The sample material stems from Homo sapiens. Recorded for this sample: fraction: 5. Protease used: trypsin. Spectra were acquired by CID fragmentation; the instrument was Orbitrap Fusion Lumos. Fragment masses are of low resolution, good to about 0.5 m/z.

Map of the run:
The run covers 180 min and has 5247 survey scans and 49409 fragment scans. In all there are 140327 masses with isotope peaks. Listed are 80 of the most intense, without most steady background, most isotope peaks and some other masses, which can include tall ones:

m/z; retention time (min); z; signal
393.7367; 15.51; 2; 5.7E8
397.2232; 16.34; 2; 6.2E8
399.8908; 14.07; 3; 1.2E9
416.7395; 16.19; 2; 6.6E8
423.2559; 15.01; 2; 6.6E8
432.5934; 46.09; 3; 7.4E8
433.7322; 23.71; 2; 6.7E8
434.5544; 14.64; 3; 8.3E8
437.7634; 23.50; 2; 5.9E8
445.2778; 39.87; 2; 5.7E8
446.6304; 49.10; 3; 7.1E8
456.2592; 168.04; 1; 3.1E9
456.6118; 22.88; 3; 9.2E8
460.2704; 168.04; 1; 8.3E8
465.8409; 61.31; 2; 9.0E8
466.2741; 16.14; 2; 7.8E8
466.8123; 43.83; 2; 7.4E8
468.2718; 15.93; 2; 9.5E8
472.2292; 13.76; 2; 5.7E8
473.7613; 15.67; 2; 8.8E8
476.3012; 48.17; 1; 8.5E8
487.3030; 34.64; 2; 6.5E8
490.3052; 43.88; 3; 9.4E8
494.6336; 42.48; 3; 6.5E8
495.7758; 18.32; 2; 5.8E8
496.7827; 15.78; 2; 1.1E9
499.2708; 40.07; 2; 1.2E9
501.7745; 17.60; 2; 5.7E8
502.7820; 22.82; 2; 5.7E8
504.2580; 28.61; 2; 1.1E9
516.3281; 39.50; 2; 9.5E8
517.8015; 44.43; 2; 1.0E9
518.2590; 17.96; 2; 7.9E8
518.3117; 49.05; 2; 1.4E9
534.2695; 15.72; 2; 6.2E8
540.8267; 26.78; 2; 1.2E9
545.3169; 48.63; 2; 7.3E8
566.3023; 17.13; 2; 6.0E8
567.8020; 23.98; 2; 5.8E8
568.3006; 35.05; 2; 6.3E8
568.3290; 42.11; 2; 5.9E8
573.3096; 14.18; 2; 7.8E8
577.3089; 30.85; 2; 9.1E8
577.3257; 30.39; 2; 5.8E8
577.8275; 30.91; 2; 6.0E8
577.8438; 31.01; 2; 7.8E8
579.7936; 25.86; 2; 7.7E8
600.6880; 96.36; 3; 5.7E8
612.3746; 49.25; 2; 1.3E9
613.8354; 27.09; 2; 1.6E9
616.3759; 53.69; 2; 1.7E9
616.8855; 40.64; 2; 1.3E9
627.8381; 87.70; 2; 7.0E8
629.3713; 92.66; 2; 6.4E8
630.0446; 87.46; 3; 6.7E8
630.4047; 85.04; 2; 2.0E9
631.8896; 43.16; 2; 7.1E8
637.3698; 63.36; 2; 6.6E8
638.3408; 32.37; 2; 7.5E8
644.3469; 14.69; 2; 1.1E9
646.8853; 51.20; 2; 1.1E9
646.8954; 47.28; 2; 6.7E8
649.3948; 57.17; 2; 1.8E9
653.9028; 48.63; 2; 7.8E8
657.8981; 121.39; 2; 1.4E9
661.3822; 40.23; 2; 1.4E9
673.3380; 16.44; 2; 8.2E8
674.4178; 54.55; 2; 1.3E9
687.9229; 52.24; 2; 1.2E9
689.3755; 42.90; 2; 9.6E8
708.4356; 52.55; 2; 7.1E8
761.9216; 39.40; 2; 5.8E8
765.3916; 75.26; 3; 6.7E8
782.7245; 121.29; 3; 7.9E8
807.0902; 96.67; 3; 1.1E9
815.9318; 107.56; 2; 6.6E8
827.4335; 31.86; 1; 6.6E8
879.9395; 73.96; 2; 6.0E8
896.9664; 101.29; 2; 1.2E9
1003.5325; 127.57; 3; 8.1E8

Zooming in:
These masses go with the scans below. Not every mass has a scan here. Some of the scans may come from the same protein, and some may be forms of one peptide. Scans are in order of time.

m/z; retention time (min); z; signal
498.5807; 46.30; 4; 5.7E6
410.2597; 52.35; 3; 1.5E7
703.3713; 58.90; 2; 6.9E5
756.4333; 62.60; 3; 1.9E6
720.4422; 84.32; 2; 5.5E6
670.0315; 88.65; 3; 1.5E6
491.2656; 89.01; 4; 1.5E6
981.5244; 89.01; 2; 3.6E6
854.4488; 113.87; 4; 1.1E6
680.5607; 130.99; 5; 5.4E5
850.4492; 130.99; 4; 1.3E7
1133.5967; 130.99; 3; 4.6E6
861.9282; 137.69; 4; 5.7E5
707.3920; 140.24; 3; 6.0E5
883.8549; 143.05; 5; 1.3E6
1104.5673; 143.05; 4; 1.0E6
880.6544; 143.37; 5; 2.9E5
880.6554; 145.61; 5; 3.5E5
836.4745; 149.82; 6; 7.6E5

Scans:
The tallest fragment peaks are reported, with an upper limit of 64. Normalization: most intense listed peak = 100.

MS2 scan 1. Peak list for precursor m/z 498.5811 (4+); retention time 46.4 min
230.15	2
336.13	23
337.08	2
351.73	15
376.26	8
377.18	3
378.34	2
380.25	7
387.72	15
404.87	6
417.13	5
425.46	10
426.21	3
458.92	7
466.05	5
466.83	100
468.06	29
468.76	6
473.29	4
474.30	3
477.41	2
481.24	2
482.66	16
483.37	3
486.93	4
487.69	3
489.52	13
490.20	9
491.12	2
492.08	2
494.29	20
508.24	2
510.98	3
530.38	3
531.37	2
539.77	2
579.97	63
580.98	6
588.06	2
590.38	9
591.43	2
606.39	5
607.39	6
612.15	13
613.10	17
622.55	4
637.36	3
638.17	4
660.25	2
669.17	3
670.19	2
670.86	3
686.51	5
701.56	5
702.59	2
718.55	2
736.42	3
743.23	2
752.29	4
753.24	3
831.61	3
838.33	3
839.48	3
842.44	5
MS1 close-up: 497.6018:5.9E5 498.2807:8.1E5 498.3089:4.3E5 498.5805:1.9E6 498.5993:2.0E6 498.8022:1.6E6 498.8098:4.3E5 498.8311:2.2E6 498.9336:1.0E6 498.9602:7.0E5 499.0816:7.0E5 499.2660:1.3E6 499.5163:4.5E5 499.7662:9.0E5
Best hit: (+229.16)-K(+229.16)K(+229.16)SEIQTLK(+229.16)
Conf.: 0.99
Also possible: n/a
Protein: E3 ubiquitin/ISG15 ligase TRIM25 (TRIM25, Q14258)
Explained peaks: 376.26 y1; 377.18 y1+i; 387.72 b4(3+); 425.46 b5(3+); 489.52 y2; 494.29 precursor-H2O(4+); 590.38 y3; 591.43 y3+i; 718.55 y4; 831.61 y5

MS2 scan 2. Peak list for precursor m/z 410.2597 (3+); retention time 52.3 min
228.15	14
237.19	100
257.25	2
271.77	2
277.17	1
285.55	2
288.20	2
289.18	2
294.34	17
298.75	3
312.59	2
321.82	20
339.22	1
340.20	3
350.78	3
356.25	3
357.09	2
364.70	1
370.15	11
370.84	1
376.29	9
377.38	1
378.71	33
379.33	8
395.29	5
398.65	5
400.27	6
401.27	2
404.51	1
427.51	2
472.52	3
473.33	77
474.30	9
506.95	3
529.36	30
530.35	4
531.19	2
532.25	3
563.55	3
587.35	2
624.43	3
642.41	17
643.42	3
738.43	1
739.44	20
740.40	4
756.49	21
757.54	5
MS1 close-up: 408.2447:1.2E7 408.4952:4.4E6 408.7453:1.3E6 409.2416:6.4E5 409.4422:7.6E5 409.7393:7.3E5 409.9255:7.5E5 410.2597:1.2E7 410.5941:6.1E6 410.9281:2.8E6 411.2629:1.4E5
Best hit: (+229.16)-AVELNPK(+229.16)
Conf.: 0.80
Also possible: (+229.16)-NELGLPK(+229.16) (prob. 0.15)
The evidence is split between these peptides.
Protein: Mitochondrial import receptor subunit TOM70 (TOMM70, O94826), if the peptide is right
Explained peaks under the best match: 237.19 y2(2+); 294.34 y3(2+); 321.82 b4(2+); 350.78 y4(2+); 376.29 y1; 377.38 y1+i; 378.71 b5(2+); 400.27 b2; 401.27 b2+i; 473.33 y2; 474.30 y2+i; 529.36 b3; 530.35 b3+i; 624.43 b4-H2O; 642.41 b4; 643.42 b4+i; 739.44 b5-NH3; 740.40 b5-NH3+i; 756.49 b5; 757.54 b5+i

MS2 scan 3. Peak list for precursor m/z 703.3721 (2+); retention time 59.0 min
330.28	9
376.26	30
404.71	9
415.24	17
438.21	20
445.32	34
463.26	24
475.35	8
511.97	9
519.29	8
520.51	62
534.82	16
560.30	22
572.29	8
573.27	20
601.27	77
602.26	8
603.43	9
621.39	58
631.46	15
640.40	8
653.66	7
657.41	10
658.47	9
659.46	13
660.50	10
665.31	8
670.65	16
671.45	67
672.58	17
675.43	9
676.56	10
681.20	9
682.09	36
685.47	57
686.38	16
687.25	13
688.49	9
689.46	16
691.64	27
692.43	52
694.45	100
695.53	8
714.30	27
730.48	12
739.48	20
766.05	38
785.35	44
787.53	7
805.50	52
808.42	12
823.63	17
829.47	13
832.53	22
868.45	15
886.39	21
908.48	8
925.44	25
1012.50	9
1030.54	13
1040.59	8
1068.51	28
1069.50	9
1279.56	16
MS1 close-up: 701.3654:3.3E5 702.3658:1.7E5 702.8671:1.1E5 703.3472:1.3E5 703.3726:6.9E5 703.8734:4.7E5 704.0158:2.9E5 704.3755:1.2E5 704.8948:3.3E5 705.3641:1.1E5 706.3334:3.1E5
Best hit: (+229.16)-GC(+47.98)YLATGSK(+229.16)
Conf.: 0.90
Also possible: n/a
Protein: Gem-associated protein 5 (GEMIN5, Q8TEQ6)
Explained peaks: 376.26 y1; 438.21 b2; 445.32 y2-H2O; 463.26 y2; 520.51 y3; 560.30 y8(2+); 573.27 a3; 601.27 b3; 602.26 b3+i; 621.39 y4; 675.43 y5-NH3; 692.43 y5; 694.45 precursor-H2O(2+); 714.30 b4; 785.35 b5; 787.53 y6-H2O; 805.50 y6; 868.45 b6-H2O; 886.39 b6; 925.44 b7-H2O; 1012.50 b8-H2O; 1030.54 b8

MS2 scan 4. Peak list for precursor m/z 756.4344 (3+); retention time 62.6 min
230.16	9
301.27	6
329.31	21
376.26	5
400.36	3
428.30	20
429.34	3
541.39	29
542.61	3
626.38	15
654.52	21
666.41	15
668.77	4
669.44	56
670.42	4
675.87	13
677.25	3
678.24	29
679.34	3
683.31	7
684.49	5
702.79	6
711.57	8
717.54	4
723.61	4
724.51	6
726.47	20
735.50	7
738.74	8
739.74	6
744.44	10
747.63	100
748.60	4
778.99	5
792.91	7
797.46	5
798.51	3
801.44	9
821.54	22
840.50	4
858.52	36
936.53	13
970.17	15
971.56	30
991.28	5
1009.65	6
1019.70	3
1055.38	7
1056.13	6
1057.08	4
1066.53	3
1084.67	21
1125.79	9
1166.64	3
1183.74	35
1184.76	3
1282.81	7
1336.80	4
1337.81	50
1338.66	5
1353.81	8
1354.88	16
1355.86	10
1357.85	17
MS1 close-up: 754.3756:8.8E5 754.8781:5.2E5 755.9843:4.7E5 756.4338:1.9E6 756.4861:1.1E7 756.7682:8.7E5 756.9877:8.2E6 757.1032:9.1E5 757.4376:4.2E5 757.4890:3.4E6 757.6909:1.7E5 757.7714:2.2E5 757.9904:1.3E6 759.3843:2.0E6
Best hit: (+229.16)-GPLEPGPPK(+229.16)PGVPQEPGR
Conf.: 0.90
Also possible: n/a
Protein: RanBP-type and C3HC4-type zinc finger-containing protein 1 (RBCK1, Q9BYM8)
Explained peaks: 329.31 y3; 626.38 b4; 666.41 b9(2+) or y6-NH3; 683.31 y6; 723.61 b5; 744.44 y12(2+); 821.54 y14(2+) or y8-H2O; 936.53 y9; 970.17 b15(2+); 991.28 y17(2+); 1009.65 b16-H2O(2+)

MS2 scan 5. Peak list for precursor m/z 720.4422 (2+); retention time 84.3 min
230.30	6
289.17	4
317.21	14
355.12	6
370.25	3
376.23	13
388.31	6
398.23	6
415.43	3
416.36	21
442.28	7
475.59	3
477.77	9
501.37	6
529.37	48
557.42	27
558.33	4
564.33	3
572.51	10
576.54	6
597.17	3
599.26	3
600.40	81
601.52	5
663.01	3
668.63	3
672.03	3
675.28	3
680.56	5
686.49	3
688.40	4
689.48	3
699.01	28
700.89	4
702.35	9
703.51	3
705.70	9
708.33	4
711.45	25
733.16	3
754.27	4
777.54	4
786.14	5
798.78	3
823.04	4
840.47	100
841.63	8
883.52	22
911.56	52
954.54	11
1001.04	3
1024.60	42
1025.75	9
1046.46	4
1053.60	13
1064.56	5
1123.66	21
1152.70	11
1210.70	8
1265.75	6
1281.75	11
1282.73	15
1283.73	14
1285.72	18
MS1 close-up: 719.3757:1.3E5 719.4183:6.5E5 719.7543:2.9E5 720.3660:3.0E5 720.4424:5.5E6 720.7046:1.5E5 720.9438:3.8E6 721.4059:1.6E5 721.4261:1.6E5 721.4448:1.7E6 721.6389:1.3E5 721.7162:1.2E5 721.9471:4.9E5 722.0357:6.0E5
Best hit: (+229.16)-SVLAPGEAVVLR
Conf.: 0.99
Also possible: n/a
Protein: RanBP-type and C3HC4-type zinc finger-containing protein 1 (RBCK1, Q9BYM8)
Explained peaks: 289.17 a1; 317.21 b1; 370.25 y3-NH3; 388.31 a2; 398.23 b2-H2O; 416.36 b2; 501.37 a3; 529.37 b3; 557.42 y5; 558.33 y5+i; 572.51 a4; 600.40 b4; 601.52 b4+i; 686.49 y6; 711.45 precursor-H2O(2+); 840.47 y8; 841.63 y8+i; 883.52 b7; 911.56 y9; 954.54 b8; 1024.60 y10; 1025.75 y10+i; 1053.60 b9; 1123.66 y11; 1152.70 b10; 1265.75 b11

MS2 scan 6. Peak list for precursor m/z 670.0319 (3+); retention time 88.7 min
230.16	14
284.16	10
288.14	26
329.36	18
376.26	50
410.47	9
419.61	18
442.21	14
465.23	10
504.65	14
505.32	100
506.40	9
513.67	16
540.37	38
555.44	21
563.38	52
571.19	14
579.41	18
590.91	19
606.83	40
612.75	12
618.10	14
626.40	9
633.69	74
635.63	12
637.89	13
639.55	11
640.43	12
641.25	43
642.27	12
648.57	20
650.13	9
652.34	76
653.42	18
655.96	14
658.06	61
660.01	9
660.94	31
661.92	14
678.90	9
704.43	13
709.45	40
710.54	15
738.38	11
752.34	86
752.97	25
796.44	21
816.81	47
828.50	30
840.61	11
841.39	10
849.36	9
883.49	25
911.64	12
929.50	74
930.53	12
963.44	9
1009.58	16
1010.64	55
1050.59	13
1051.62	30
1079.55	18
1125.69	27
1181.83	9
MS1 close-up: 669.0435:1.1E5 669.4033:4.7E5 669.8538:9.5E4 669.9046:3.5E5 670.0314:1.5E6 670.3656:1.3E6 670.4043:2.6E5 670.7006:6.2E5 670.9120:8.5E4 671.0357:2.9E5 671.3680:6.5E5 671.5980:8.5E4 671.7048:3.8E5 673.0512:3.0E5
Best hit: (+229.16)-EPVIC(+57.02)TPVSSGFEK(+229.16)
Conf.: 0.99
Also possible: n/a
Protein: Gem-associated protein 5 (GEMIN5, Q8TEQ6)
Explained peaks: 376.26 y1; 442.21 y6(2+); 505.32 y2; 506.40 y2+i; 540.37 y8(2+); 555.44 b3; 563.38 b8(2+); 590.91 y9(2+); 606.83 b9(2+); 640.43 a4; 641.25 b10-H2O(2+); 652.34 y3; 653.42 y3+i; 678.90 b11(2+); 709.45 y4; 710.54 y4+i; 752.34 b12(2+); 796.44 y5; 816.81 b13(2+); 828.50 b5; 883.49 y6; 929.50 b6; 930.53 b6+i; 1079.55 y8; 1125.69 b8

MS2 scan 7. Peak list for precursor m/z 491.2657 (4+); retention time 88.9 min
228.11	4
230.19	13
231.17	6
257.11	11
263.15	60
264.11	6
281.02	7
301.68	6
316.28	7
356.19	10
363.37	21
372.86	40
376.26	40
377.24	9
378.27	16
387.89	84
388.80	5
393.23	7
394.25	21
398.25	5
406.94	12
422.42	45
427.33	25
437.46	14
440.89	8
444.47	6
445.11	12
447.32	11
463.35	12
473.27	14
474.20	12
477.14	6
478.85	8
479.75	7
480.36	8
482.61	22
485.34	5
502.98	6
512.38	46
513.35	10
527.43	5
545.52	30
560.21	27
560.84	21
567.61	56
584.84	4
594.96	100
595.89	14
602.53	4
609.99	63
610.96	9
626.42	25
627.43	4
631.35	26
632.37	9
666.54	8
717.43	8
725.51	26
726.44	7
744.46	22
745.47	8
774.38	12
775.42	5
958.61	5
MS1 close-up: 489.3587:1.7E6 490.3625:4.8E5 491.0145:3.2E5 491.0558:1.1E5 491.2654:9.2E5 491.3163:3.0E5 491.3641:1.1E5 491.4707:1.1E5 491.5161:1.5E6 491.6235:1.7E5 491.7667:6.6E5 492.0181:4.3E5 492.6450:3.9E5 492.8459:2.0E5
Best hit: (+229.16)-SGDAAIVDMVPGK(+229.16)PM(+15.99)
Conf.: 0.98
Also possible: n/a
Protein: Elongation factor 1-alpha 1 (EEF1A1, P68104) (or a close relative)
Explained peaks: 263.15 y2; 356.19 b2-H2O; 372.86 b6(2+); 387.89 y5(2+); 422.42 b7(2+); 437.46 y6(2+); 502.98 y7(2+); 545.52 b9(2+); 560.21 b4 or y8(2+); 594.96 b10(2+); 609.99 y9(2+); 631.35 b5; 632.37 b5+i; 666.54 y10(2+); 744.46 b6; 745.47 b6+i; 774.38 y5; 775.42 y5+i; 958.61 b8

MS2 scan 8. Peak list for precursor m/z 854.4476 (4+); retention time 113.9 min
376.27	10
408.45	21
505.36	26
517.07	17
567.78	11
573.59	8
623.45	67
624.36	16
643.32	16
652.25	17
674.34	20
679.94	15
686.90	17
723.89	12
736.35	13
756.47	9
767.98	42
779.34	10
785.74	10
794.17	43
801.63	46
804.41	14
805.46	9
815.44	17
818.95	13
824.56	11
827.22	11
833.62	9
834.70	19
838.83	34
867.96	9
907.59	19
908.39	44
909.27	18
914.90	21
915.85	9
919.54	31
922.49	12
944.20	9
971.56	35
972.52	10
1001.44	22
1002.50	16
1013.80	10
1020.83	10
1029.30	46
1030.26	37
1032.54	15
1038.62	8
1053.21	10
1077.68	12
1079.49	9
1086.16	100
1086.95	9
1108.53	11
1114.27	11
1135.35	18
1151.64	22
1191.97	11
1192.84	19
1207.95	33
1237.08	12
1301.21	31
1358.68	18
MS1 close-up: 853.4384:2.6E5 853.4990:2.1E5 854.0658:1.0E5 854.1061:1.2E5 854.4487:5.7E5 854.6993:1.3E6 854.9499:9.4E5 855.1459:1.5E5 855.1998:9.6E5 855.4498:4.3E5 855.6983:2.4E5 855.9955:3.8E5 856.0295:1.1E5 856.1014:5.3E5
Best hit: (+229.16)-EVTDMNLNVINEGGIDK(+229.16)LGEYM(+15.99)EK(+229.16)
Conf.: 0.99
Also possible: n/a
Protein: Protein Niban 2 (NIBAN2, Q96TA1)
Explained peaks: 376.27 y1; 408.45 y4(2+); 505.36 y2; 623.45 b9(2+); 652.25 y3; 674.34 b4; 794.17 y9(2+); 801.63 b12(2+); 815.44 y4; 907.59 y12(2+); 914.90 b15(2+) or y20(3+); 919.54 b6; 1001.44 y6; 1002.50 y6+i; 1029.30 y14(2+); 1032.54 b7; 1135.35 y16(2+); 1191.97 y17(2+); 1207.95 b18(2+); 1358.68 b10

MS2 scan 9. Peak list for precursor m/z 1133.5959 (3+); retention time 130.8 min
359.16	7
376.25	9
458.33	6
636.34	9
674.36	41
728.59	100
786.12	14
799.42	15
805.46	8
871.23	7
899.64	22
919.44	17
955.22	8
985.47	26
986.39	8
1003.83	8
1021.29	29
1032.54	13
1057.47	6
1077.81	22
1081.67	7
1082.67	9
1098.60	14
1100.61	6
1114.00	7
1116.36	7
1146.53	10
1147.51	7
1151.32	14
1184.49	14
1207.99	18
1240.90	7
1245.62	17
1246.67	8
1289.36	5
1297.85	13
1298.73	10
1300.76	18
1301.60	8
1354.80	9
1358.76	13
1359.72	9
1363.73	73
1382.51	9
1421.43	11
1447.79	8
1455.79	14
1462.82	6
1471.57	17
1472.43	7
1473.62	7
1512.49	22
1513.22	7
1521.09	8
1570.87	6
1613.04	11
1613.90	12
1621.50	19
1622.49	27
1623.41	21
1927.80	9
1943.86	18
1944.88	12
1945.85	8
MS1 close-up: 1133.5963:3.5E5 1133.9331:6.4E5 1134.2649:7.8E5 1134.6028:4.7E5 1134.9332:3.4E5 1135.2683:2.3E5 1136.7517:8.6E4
Compared with scan 8, this peptide measures about 16.00 Da lighter. The peaks in common include scan 8's b4, b6, b7, b10, b18(2+) and y1. Shifted by that mass, divided by the ion's charge: that scan's y3 to 636.34, y4 to 799.42, y6 to 985.47, y9(2+) to 786.12, y12(2+) to 899.64.
Best hit: (+229.16)-EVTDMNLNVINEGGIDK(+229.16)LGEYMEK(+229.16)
Conf.: 0.99
Also possible: n/a
Protein: Protein Niban 2 (NIBAN2, Q96TA1)
Explained peaks: 359.16 b1; 376.25 y1; 458.33 b2; 636.34 y3; 674.36 b4; 728.59 y8(2+); 786.12 y9(2+); 799.42 y4; 805.46 b5; 871.23 y11(2+); 899.64 y12(2+); 919.44 b6; 955.22 y13-H2O(2+); 985.47 y6; 986.39 y6+i; 1021.29 y14(2+); 1032.54 b7; 1077.81 y15(2+); 1081.67 y7-NH3; 1098.60 y7; 1146.53 b8; 1147.51 b8+i; 1151.32 b17(2+); 1184.49 y17(2+); 1207.99 b18(2+); 1240.90 y18(2+); 1245.62 b9; 1246.67 b9+i; 1297.85 y19(2+); 1300.76 b20(2+); 1358.76 b10; 1359.72 b10+i; 1382.51 b21(2+); 1447.79 b22(2+); 1455.79 y8; 1471.57 y22(2+); 1512.49 b23(2+); 1521.09 y23(2+); 1570.87 y9; 1943.86 b16; 1944.88 b16+i

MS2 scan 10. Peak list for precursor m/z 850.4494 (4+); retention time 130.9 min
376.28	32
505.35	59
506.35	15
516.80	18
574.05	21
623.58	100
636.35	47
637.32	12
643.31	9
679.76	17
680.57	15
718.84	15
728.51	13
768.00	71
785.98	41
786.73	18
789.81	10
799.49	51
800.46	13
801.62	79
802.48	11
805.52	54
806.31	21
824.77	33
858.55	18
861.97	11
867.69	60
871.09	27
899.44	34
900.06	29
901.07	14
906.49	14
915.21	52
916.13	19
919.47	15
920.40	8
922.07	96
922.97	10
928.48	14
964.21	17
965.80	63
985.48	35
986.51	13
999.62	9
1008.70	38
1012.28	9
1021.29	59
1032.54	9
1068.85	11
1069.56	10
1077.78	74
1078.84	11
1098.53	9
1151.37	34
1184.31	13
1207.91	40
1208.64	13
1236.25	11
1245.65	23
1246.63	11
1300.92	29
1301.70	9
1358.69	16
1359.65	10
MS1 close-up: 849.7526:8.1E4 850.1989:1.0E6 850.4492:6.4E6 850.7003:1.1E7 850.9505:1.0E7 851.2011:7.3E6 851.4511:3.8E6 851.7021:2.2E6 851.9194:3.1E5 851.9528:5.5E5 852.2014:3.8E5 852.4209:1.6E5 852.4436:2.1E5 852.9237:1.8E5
Same neutral mass as scan 9, at another charge and at about the same time. The peaks in common include that scan's y7, y8(2+), y9(2+), y11(2+), y12(2+), y14(2+), y15(2+) and y17(2+).
Best hit: (+229.16)-EVTDMNLNVINEGGIDK(+229.16)LGEYMEK(+229.16)
Conf.: 0.99
Also possible: n/a
Protein: Protein Niban 2 (NIBAN2, Q96TA1)
Explained peaks: 376.28 y1; 505.35 y2; 506.35 y2+i; 636.35 y3; 637.32 y3+i; 643.31 y13(3+); 718.84 y15(3+); 728.51 y8(2+); 785.98 y9(2+); 789.81 y17(3+); 799.49 y4; 800.46 y4+i; 801.62 b12(2+); 805.52 b5; 858.55 b14(2+); 871.09 y11(2+); 899.44 y12(2+); 915.21 b15(2+); 919.47 b6; 920.40 b6+i; 928.48 y5; 964.21 y13(2+); 985.48 y6; 986.51 y6+i; 1021.29 y14(2+); 1032.54 b7; 1077.78 y15(2+); 1098.53 y7; 1151.37 b17(2+); 1184.31 y17(2+); 1207.91 b18(2+); 1236.25 b19(2+); 1245.65 b9; 1246.63 b9+i; 1300.92 b20(2+); 1358.69 b10; 1359.65 b10+i

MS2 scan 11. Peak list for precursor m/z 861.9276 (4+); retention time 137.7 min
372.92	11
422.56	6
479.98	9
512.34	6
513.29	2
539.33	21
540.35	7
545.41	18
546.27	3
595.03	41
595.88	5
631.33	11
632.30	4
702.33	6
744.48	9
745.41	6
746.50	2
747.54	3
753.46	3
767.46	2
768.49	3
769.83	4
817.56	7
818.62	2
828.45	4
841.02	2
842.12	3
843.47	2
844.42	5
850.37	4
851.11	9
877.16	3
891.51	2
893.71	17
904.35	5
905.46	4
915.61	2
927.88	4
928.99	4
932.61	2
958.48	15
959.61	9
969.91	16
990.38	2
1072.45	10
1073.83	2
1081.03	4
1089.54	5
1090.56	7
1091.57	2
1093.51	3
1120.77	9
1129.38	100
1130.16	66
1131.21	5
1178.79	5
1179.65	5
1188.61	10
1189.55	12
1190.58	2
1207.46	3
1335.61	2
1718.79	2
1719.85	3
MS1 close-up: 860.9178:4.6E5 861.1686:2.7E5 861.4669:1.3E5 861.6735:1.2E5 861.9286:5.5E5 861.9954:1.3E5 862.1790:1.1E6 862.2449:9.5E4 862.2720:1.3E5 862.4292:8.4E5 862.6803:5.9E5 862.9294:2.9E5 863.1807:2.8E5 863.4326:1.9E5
Best hit: (+229.16)-SGDAAIVDMVPGK(+229.16)PMC(+47.98)VESFSDYPPLGR
Conf.: 0.30
Also possible: none of these (prob. 0.70)
Protein: Elongation factor 1-alpha 1 (EEF1A1, P68104) (or a close relative), if the peptide is right
Explained peaks: 372.92 b6(2+); 479.98 b8(2+); 539.33 y5; 540.35 y5+i; 545.41 b9(2+); 595.03 b10(2+); 631.33 b5; 632.30 b5+i; 702.33 y6; 744.48 b6; 817.56 y7; 818.62 y7+i; 843.47 b7; 904.35 y8; 958.48 b8; 959.61 b8+i; 1129.38 y18(2+); 1178.79 y19(2+); 1188.61 b10; 1189.55 b19-NH3(2+)

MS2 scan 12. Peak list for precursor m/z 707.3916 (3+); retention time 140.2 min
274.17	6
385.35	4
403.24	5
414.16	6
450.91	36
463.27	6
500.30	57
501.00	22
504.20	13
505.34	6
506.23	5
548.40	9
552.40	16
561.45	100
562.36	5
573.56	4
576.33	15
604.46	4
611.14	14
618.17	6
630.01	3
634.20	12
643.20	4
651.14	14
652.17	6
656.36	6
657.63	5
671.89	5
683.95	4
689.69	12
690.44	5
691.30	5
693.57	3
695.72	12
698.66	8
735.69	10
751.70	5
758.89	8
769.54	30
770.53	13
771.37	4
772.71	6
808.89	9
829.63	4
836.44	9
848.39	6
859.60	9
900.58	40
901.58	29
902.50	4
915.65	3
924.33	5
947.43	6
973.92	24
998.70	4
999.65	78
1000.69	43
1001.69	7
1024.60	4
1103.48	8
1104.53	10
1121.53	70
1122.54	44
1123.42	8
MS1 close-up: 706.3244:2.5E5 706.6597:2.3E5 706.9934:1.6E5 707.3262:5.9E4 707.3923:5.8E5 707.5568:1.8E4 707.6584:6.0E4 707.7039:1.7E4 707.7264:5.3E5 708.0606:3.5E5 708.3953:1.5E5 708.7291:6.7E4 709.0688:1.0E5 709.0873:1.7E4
Best hit: (+229.16)-ILEALMVPTSQGFTEVR
Conf.: 0.99
Also possible: n/a
Protein: Protein Niban 2 (NIBAN2, Q96TA1)
Explained peaks: 274.17 y2; 403.24 y3; 450.91 b6(2+); 500.30 b7(2+); 504.20 y4; 552.40 y10-H2O(2+); 561.45 y10(2+); 611.14 y11(2+); 656.36 b4; 690.44 y6-H2O; 735.69 b12(2+); 769.54 b5; 770.53 b5+i; 808.89 b13(2+); 836.44 y7; 859.60 b14(2+); 900.58 b6; 901.58 b6+i; 973.92 b16(2+); 999.65 b7; 1000.69 b7+i; 1024.60 y9; 1104.53 y10-NH3; 1121.53 y10; 1122.54 y10+i

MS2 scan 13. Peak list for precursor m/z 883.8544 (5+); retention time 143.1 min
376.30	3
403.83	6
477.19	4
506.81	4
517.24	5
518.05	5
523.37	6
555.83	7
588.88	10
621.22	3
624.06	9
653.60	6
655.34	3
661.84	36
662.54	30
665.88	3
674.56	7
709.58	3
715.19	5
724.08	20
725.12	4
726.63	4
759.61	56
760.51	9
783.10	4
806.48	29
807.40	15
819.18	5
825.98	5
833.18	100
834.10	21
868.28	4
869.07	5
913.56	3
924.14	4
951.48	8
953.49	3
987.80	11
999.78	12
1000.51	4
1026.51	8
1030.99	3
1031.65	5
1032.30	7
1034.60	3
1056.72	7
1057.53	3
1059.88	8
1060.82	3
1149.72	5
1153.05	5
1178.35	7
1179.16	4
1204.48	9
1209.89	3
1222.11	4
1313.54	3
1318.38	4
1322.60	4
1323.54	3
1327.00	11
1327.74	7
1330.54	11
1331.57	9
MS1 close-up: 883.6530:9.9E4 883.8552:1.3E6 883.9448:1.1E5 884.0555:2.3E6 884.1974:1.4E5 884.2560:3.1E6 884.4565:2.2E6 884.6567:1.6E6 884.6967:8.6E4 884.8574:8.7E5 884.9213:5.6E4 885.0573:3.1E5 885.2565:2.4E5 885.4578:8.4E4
Best hit: (+229.16)-K(+229.16)IGYNPDTVAFVPISGWNGDNM(+15.99)LEPSANM(+15.99)PWFK(+229.16)
Conf.: 0.99
Also possible: n/a
Protein: Elongation factor 1-alpha 1 (EEF1A1, P68104) (or a close relative)
Explained peaks: 376.30 y1; 523.37 y2; 624.06 b7(2+); 661.84 y9(2+); 709.58 y3; 724.08 b9(2+); 759.61 b10(2+); 806.48 y4; 807.40 y4+i; 833.18 b11(2+); 953.49 y5; 987.80 b14(2+); 999.78 y15(2+); 1034.60 b5; 1056.72 y16(2+); 1149.72 y17(2+); 1209.89 b18(2+); 1322.60 y9; 1323.54 y9+i; 1327.00 y21(2+)

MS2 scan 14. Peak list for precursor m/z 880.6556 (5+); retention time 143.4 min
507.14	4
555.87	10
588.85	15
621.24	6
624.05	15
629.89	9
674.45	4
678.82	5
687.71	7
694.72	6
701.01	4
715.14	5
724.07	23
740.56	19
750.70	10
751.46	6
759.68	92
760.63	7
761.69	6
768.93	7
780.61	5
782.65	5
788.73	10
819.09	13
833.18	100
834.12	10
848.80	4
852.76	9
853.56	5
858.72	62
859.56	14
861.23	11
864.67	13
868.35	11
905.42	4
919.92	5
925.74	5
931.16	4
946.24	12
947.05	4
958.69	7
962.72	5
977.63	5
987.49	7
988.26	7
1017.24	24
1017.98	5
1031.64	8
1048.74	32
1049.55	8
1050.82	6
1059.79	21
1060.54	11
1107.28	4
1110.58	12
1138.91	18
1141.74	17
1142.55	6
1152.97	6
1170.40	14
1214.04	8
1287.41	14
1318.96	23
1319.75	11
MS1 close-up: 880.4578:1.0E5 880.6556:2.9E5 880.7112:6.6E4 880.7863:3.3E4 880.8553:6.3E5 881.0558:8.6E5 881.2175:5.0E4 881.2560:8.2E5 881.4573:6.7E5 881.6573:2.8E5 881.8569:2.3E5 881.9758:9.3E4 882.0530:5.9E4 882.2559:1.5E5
Relative to scan 13, the neutral mass is about 15.99 Da lighter. Shared peaks include scan 13's b7(2+), b9(2+), b10(2+) and b11(2+). Shifted by that mass, divided by the ion's charge: scan 13's y16(2+) to 1048.74, y17(2+) to 1141.74, y21(2+) to 1318.96.
Best hit: (+229.16)-K(+229.16)IGYNPDTVAFVPISGWNGDNMLEPSANM(+15.99)PWFK(+229.16)
Conf.: 0.80
Also possible: (+229.16)-K(+229.16)IGYNPDTVAFVPISGWNGDNM(+15.99)LEPSANMPWFK(+229.16) (prob. 0.15)
The peaks do not settle the modification site.
Protein: Elongation factor 1-alpha 1 (EEF1A1, P68104) (or a close relative)
Explained peaks under the best match: 624.05 b7(2+); 674.45 b8(2+); 724.07 b9(2+); 740.56 b3-NH3; 759.68 b10(2+); 833.18 b11(2+); 931.16 b13(2+); 1048.74 y16(2+); 1059.79 b16(2+); 1141.74 y17(2+); 1170.40 y18(2+); 1318.96 y21(2+)

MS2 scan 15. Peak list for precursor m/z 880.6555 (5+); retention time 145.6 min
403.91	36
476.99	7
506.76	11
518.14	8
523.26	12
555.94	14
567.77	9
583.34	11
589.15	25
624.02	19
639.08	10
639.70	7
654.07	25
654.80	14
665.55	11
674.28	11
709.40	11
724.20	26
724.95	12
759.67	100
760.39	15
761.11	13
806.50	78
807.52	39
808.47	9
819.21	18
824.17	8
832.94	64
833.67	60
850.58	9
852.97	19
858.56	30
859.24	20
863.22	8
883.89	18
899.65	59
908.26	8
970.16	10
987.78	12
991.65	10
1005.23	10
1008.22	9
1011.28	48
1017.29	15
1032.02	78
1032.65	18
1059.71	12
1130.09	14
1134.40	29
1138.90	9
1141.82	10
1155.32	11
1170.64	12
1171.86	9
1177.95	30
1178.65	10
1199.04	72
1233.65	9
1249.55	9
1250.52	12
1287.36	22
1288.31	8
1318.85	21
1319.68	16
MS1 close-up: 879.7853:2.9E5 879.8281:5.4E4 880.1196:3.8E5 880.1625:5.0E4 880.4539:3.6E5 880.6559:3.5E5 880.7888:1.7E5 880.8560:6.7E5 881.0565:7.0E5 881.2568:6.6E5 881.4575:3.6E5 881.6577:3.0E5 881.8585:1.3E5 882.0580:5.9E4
Against scan 13, this peptide measures about 15.99 Da lighter. Recurring here: scan 13's b7(2+), b9(2+), b10(2+), b11(2+), b14(2+), y2, y3 and y4. Shifted by that mass, divided by the ion's charge: scan 13's y9(2+) to 654.07, y15(2+) to 991.65, y17(2+) to 1141.82, y21(2+) to 1318.85.
Best hit: (+229.16)-K(+229.16)IGYNPDTVAFVPISGWNGDNM(+15.99)LEPSANMPWFK(+229.16)
Conf.: 0.65
Also possible: (+229.16)-K(+229.16)IGYNPDTVAFVPISGWNGDNMLEPSANM(+15.99)PWFK(+229.16) (prob. 0.20)
The peaks do not settle the modification site.
Protein: Elongation factor 1-alpha 1 (EEF1A1, P68104) (or a close relative)
Explained peaks under the best match: 403.91 y4(2+); 518.14 b5(2+); 523.26 y2; 624.02 b7(2+); 654.07 y9(2+); 709.40 y3; 724.20 b9(2+); 759.67 b10(2+); 806.50 y4; 807.52 y4+i; 832.94 b11(2+); 987.78 b14(2+); 991.65 y15(2+); 1059.71 b16(2+); 1141.82 y17(2+); 1318.85 y21(2+)

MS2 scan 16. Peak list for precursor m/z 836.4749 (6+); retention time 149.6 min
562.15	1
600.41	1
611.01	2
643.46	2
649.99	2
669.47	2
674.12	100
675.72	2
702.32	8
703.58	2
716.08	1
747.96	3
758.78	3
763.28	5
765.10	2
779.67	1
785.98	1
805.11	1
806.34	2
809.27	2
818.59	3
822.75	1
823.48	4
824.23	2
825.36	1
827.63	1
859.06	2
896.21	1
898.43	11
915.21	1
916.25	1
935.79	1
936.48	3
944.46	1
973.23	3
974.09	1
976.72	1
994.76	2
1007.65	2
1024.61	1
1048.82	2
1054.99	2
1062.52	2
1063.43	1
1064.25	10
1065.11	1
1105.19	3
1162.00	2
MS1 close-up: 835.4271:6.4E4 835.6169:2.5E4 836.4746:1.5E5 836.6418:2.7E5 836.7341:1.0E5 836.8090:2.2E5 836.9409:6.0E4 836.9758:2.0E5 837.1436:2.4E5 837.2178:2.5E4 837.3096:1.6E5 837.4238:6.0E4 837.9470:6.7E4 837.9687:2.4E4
Best hit: (+229.16)-K(+229.16)DGNASGTTLLEALDC(+47.98)ILPPTRPTDK(+229.16)PLRLPLQDVYK(+229.16)
Conf.: 0.30
Also possible: none of these (prob. 0.70)
Protein: Elongation factor 1-alpha 1 (EEF1A1, P68104) (or a close relative), if the peptide is right
Explained peaks: 674.12 a2; 702.32 b2 or b10(2+); 823.48 b12(2+); 898.43 y19(3+); 973.23 b15(2+); 994.76 y6; 1105.19 b17(2+)

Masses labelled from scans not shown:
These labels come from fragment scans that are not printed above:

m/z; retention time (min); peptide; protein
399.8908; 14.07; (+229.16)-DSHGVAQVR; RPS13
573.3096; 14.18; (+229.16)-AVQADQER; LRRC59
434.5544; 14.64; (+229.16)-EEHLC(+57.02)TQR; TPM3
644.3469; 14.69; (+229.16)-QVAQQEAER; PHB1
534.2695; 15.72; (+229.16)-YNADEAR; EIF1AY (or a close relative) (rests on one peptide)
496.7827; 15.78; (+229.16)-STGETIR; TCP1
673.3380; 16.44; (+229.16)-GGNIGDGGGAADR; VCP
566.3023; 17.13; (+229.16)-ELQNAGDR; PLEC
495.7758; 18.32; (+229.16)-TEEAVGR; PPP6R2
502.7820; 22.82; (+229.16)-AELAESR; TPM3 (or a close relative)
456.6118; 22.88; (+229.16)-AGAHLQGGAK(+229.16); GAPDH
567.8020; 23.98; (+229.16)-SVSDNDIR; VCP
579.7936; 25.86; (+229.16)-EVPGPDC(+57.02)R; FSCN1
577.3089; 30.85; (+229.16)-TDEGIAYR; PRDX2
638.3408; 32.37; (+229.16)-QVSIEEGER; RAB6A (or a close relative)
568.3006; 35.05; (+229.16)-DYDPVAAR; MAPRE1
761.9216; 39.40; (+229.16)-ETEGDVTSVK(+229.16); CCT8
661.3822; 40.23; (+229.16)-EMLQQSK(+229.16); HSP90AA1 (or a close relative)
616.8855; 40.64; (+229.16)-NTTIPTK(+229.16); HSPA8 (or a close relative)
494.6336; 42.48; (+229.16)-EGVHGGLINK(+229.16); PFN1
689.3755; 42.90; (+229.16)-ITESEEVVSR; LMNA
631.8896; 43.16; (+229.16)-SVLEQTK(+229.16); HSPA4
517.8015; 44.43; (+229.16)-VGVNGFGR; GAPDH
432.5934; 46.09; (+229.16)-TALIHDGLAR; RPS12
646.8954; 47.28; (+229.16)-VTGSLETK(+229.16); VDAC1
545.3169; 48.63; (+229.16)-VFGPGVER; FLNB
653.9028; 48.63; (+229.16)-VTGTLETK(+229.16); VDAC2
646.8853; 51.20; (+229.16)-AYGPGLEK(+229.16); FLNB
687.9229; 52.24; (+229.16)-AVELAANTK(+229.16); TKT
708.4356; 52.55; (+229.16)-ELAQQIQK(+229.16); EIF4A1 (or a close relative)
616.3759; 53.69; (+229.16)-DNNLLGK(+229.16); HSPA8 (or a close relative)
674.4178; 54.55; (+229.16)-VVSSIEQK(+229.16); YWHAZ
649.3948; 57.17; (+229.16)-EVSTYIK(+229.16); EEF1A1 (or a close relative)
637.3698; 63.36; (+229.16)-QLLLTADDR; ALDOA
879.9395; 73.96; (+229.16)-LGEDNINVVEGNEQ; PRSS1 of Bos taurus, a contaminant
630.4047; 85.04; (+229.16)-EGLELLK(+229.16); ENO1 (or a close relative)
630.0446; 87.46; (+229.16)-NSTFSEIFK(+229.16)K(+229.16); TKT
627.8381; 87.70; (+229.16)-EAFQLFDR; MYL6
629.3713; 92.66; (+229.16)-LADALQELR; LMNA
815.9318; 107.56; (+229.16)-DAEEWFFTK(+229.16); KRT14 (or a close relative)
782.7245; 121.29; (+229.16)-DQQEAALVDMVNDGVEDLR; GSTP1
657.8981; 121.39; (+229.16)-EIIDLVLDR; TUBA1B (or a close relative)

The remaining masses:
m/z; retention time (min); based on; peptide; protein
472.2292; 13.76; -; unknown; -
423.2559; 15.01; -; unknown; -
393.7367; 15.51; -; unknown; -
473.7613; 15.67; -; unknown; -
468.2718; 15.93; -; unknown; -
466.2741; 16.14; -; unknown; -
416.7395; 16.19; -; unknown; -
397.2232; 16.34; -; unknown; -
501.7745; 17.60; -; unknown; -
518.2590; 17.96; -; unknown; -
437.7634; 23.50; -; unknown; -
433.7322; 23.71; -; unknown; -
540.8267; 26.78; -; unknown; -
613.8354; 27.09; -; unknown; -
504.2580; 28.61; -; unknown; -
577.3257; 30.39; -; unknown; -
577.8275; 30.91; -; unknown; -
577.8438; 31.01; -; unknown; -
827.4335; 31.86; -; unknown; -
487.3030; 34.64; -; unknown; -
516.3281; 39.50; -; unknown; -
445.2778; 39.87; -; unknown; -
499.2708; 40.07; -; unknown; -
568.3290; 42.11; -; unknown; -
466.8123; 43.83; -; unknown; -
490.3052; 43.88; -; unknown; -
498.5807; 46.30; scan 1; (+229.16)-K(+229.16)K(+229.16)SEIQTLK(+229.16); TRIM25
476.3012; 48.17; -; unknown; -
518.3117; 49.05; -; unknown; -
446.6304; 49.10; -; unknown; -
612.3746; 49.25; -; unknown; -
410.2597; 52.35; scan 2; (+229.16)-AVELNPK(+229.16) (uncertain); TOMM70, if the peptide is right
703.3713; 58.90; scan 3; (+229.16)-GC(+47.98)YLATGSK(+229.16); GEMIN5
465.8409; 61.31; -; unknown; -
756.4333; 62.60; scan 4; (+229.16)-GPLEPGPPK(+229.16)PGVPQEPGR; RBCK1
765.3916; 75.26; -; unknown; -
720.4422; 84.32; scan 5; (+229.16)-SVLAPGEAVVLR; RBCK1
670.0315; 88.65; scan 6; (+229.16)-EPVIC(+57.02)TPVSSGFEK(+229.16); GEMIN5
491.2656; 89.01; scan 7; (+229.16)-SGDAAIVDMVPGK(+229.16)PM(+15.99); EEF1A1 (or a close relative)
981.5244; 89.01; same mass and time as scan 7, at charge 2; (+229.16)-SGDAAIVDMVPGK(+229.16)PM(+15.99); EEF1A1 (or a close relative)
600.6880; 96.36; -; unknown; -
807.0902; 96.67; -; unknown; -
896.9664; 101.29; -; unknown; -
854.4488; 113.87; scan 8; (+229.16)-EVTDMNLNVINEGGIDK(+229.16)LGEYM(+15.99)EK(+229.16); NIBAN2
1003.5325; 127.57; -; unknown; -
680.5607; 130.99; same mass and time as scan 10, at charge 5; (+229.16)-EVTDMNLNVINEGGIDK(+229.16)LGEYMEK(+229.16); NIBAN2
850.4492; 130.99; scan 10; (+229.16)-EVTDMNLNVINEGGIDK(+229.16)LGEYMEK(+229.16); NIBAN2
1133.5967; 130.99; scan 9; (+229.16)-EVTDMNLNVINEGGIDK(+229.16)LGEYMEK(+229.16); NIBAN2
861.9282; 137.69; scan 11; (+229.16)-SGDAAIVDMVPGK(+229.16)PMC(+47.98)VESFSDYPPLGR (only a guess); EEF1A1 (or a close relative), if the peptide is right
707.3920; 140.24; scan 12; (+229.16)-ILEALMVPTSQGFTEVR; NIBAN2
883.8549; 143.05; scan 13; (+229.16)-K(+229.16)IGYNPDTVAFVPISGWNGDNM(+15.99)LEPSANM(+15.99)PWFK(+229.16); EEF1A1 (or a close relative)
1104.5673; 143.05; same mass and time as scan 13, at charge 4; (+229.16)-K(+229.16)IGYNPDTVAFVPISGWNGDNM(+15.99)LEPSANM(+15.99)PWFK(+229.16); EEF1A1 (or a close relative)
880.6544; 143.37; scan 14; (+229.16)-K(+229.16)IGYNPDTVAFVPISGWNGDNMLEPSANM(+15.99)PWFK(+229.16) (site uncertain); EEF1A1 (or a close relative)
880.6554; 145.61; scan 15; (+229.16)-K(+229.16)IGYNPDTVAFVPISGWNGDNM(+15.99)LEPSANMPWFK(+229.16) (site uncertain); EEF1A1 (or a close relative)
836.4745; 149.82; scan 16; (+229.16)-K(+229.16)DGNASGTTLLEALDC(+47.98)ILPPTRPTDK(+229.16)PLRLPLQDVYK(+229.16) (only a guess); EEF1A1 (or a close relative), if the peptide is right
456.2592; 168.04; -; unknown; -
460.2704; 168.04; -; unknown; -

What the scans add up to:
- Scans 3 and 6: 2 peptides of Gem-associated protein 5 (GEMIN5, Q8TEQ6). These scans cover residues 239-247 and 802-815 of its 1508 residues.
- Scans 4 and 5: 2 peptides of RanBP-type and C3HC4-type zinc finger-containing protein 1 (RBCK1, Q9BYM8). These scans cover residues 166-183 and 287-298 of its 510 residues.
- Scans 7, 13, 14 and 15: 2 peptides of Elongation factor 1-alpha 1 (EEF1A1, P68104). These scans cover residues 180-212 and 396-410 of its 462 residues. Each could also come from a close relative. Scans 11 and 16 may belong here too.
- Scans 8, 9, 10 and 12: 2 peptides of Protein Niban 2 (NIBAN2, Q96TA1). These scans cover residues 346-362 and 368-391 of its 746 residues.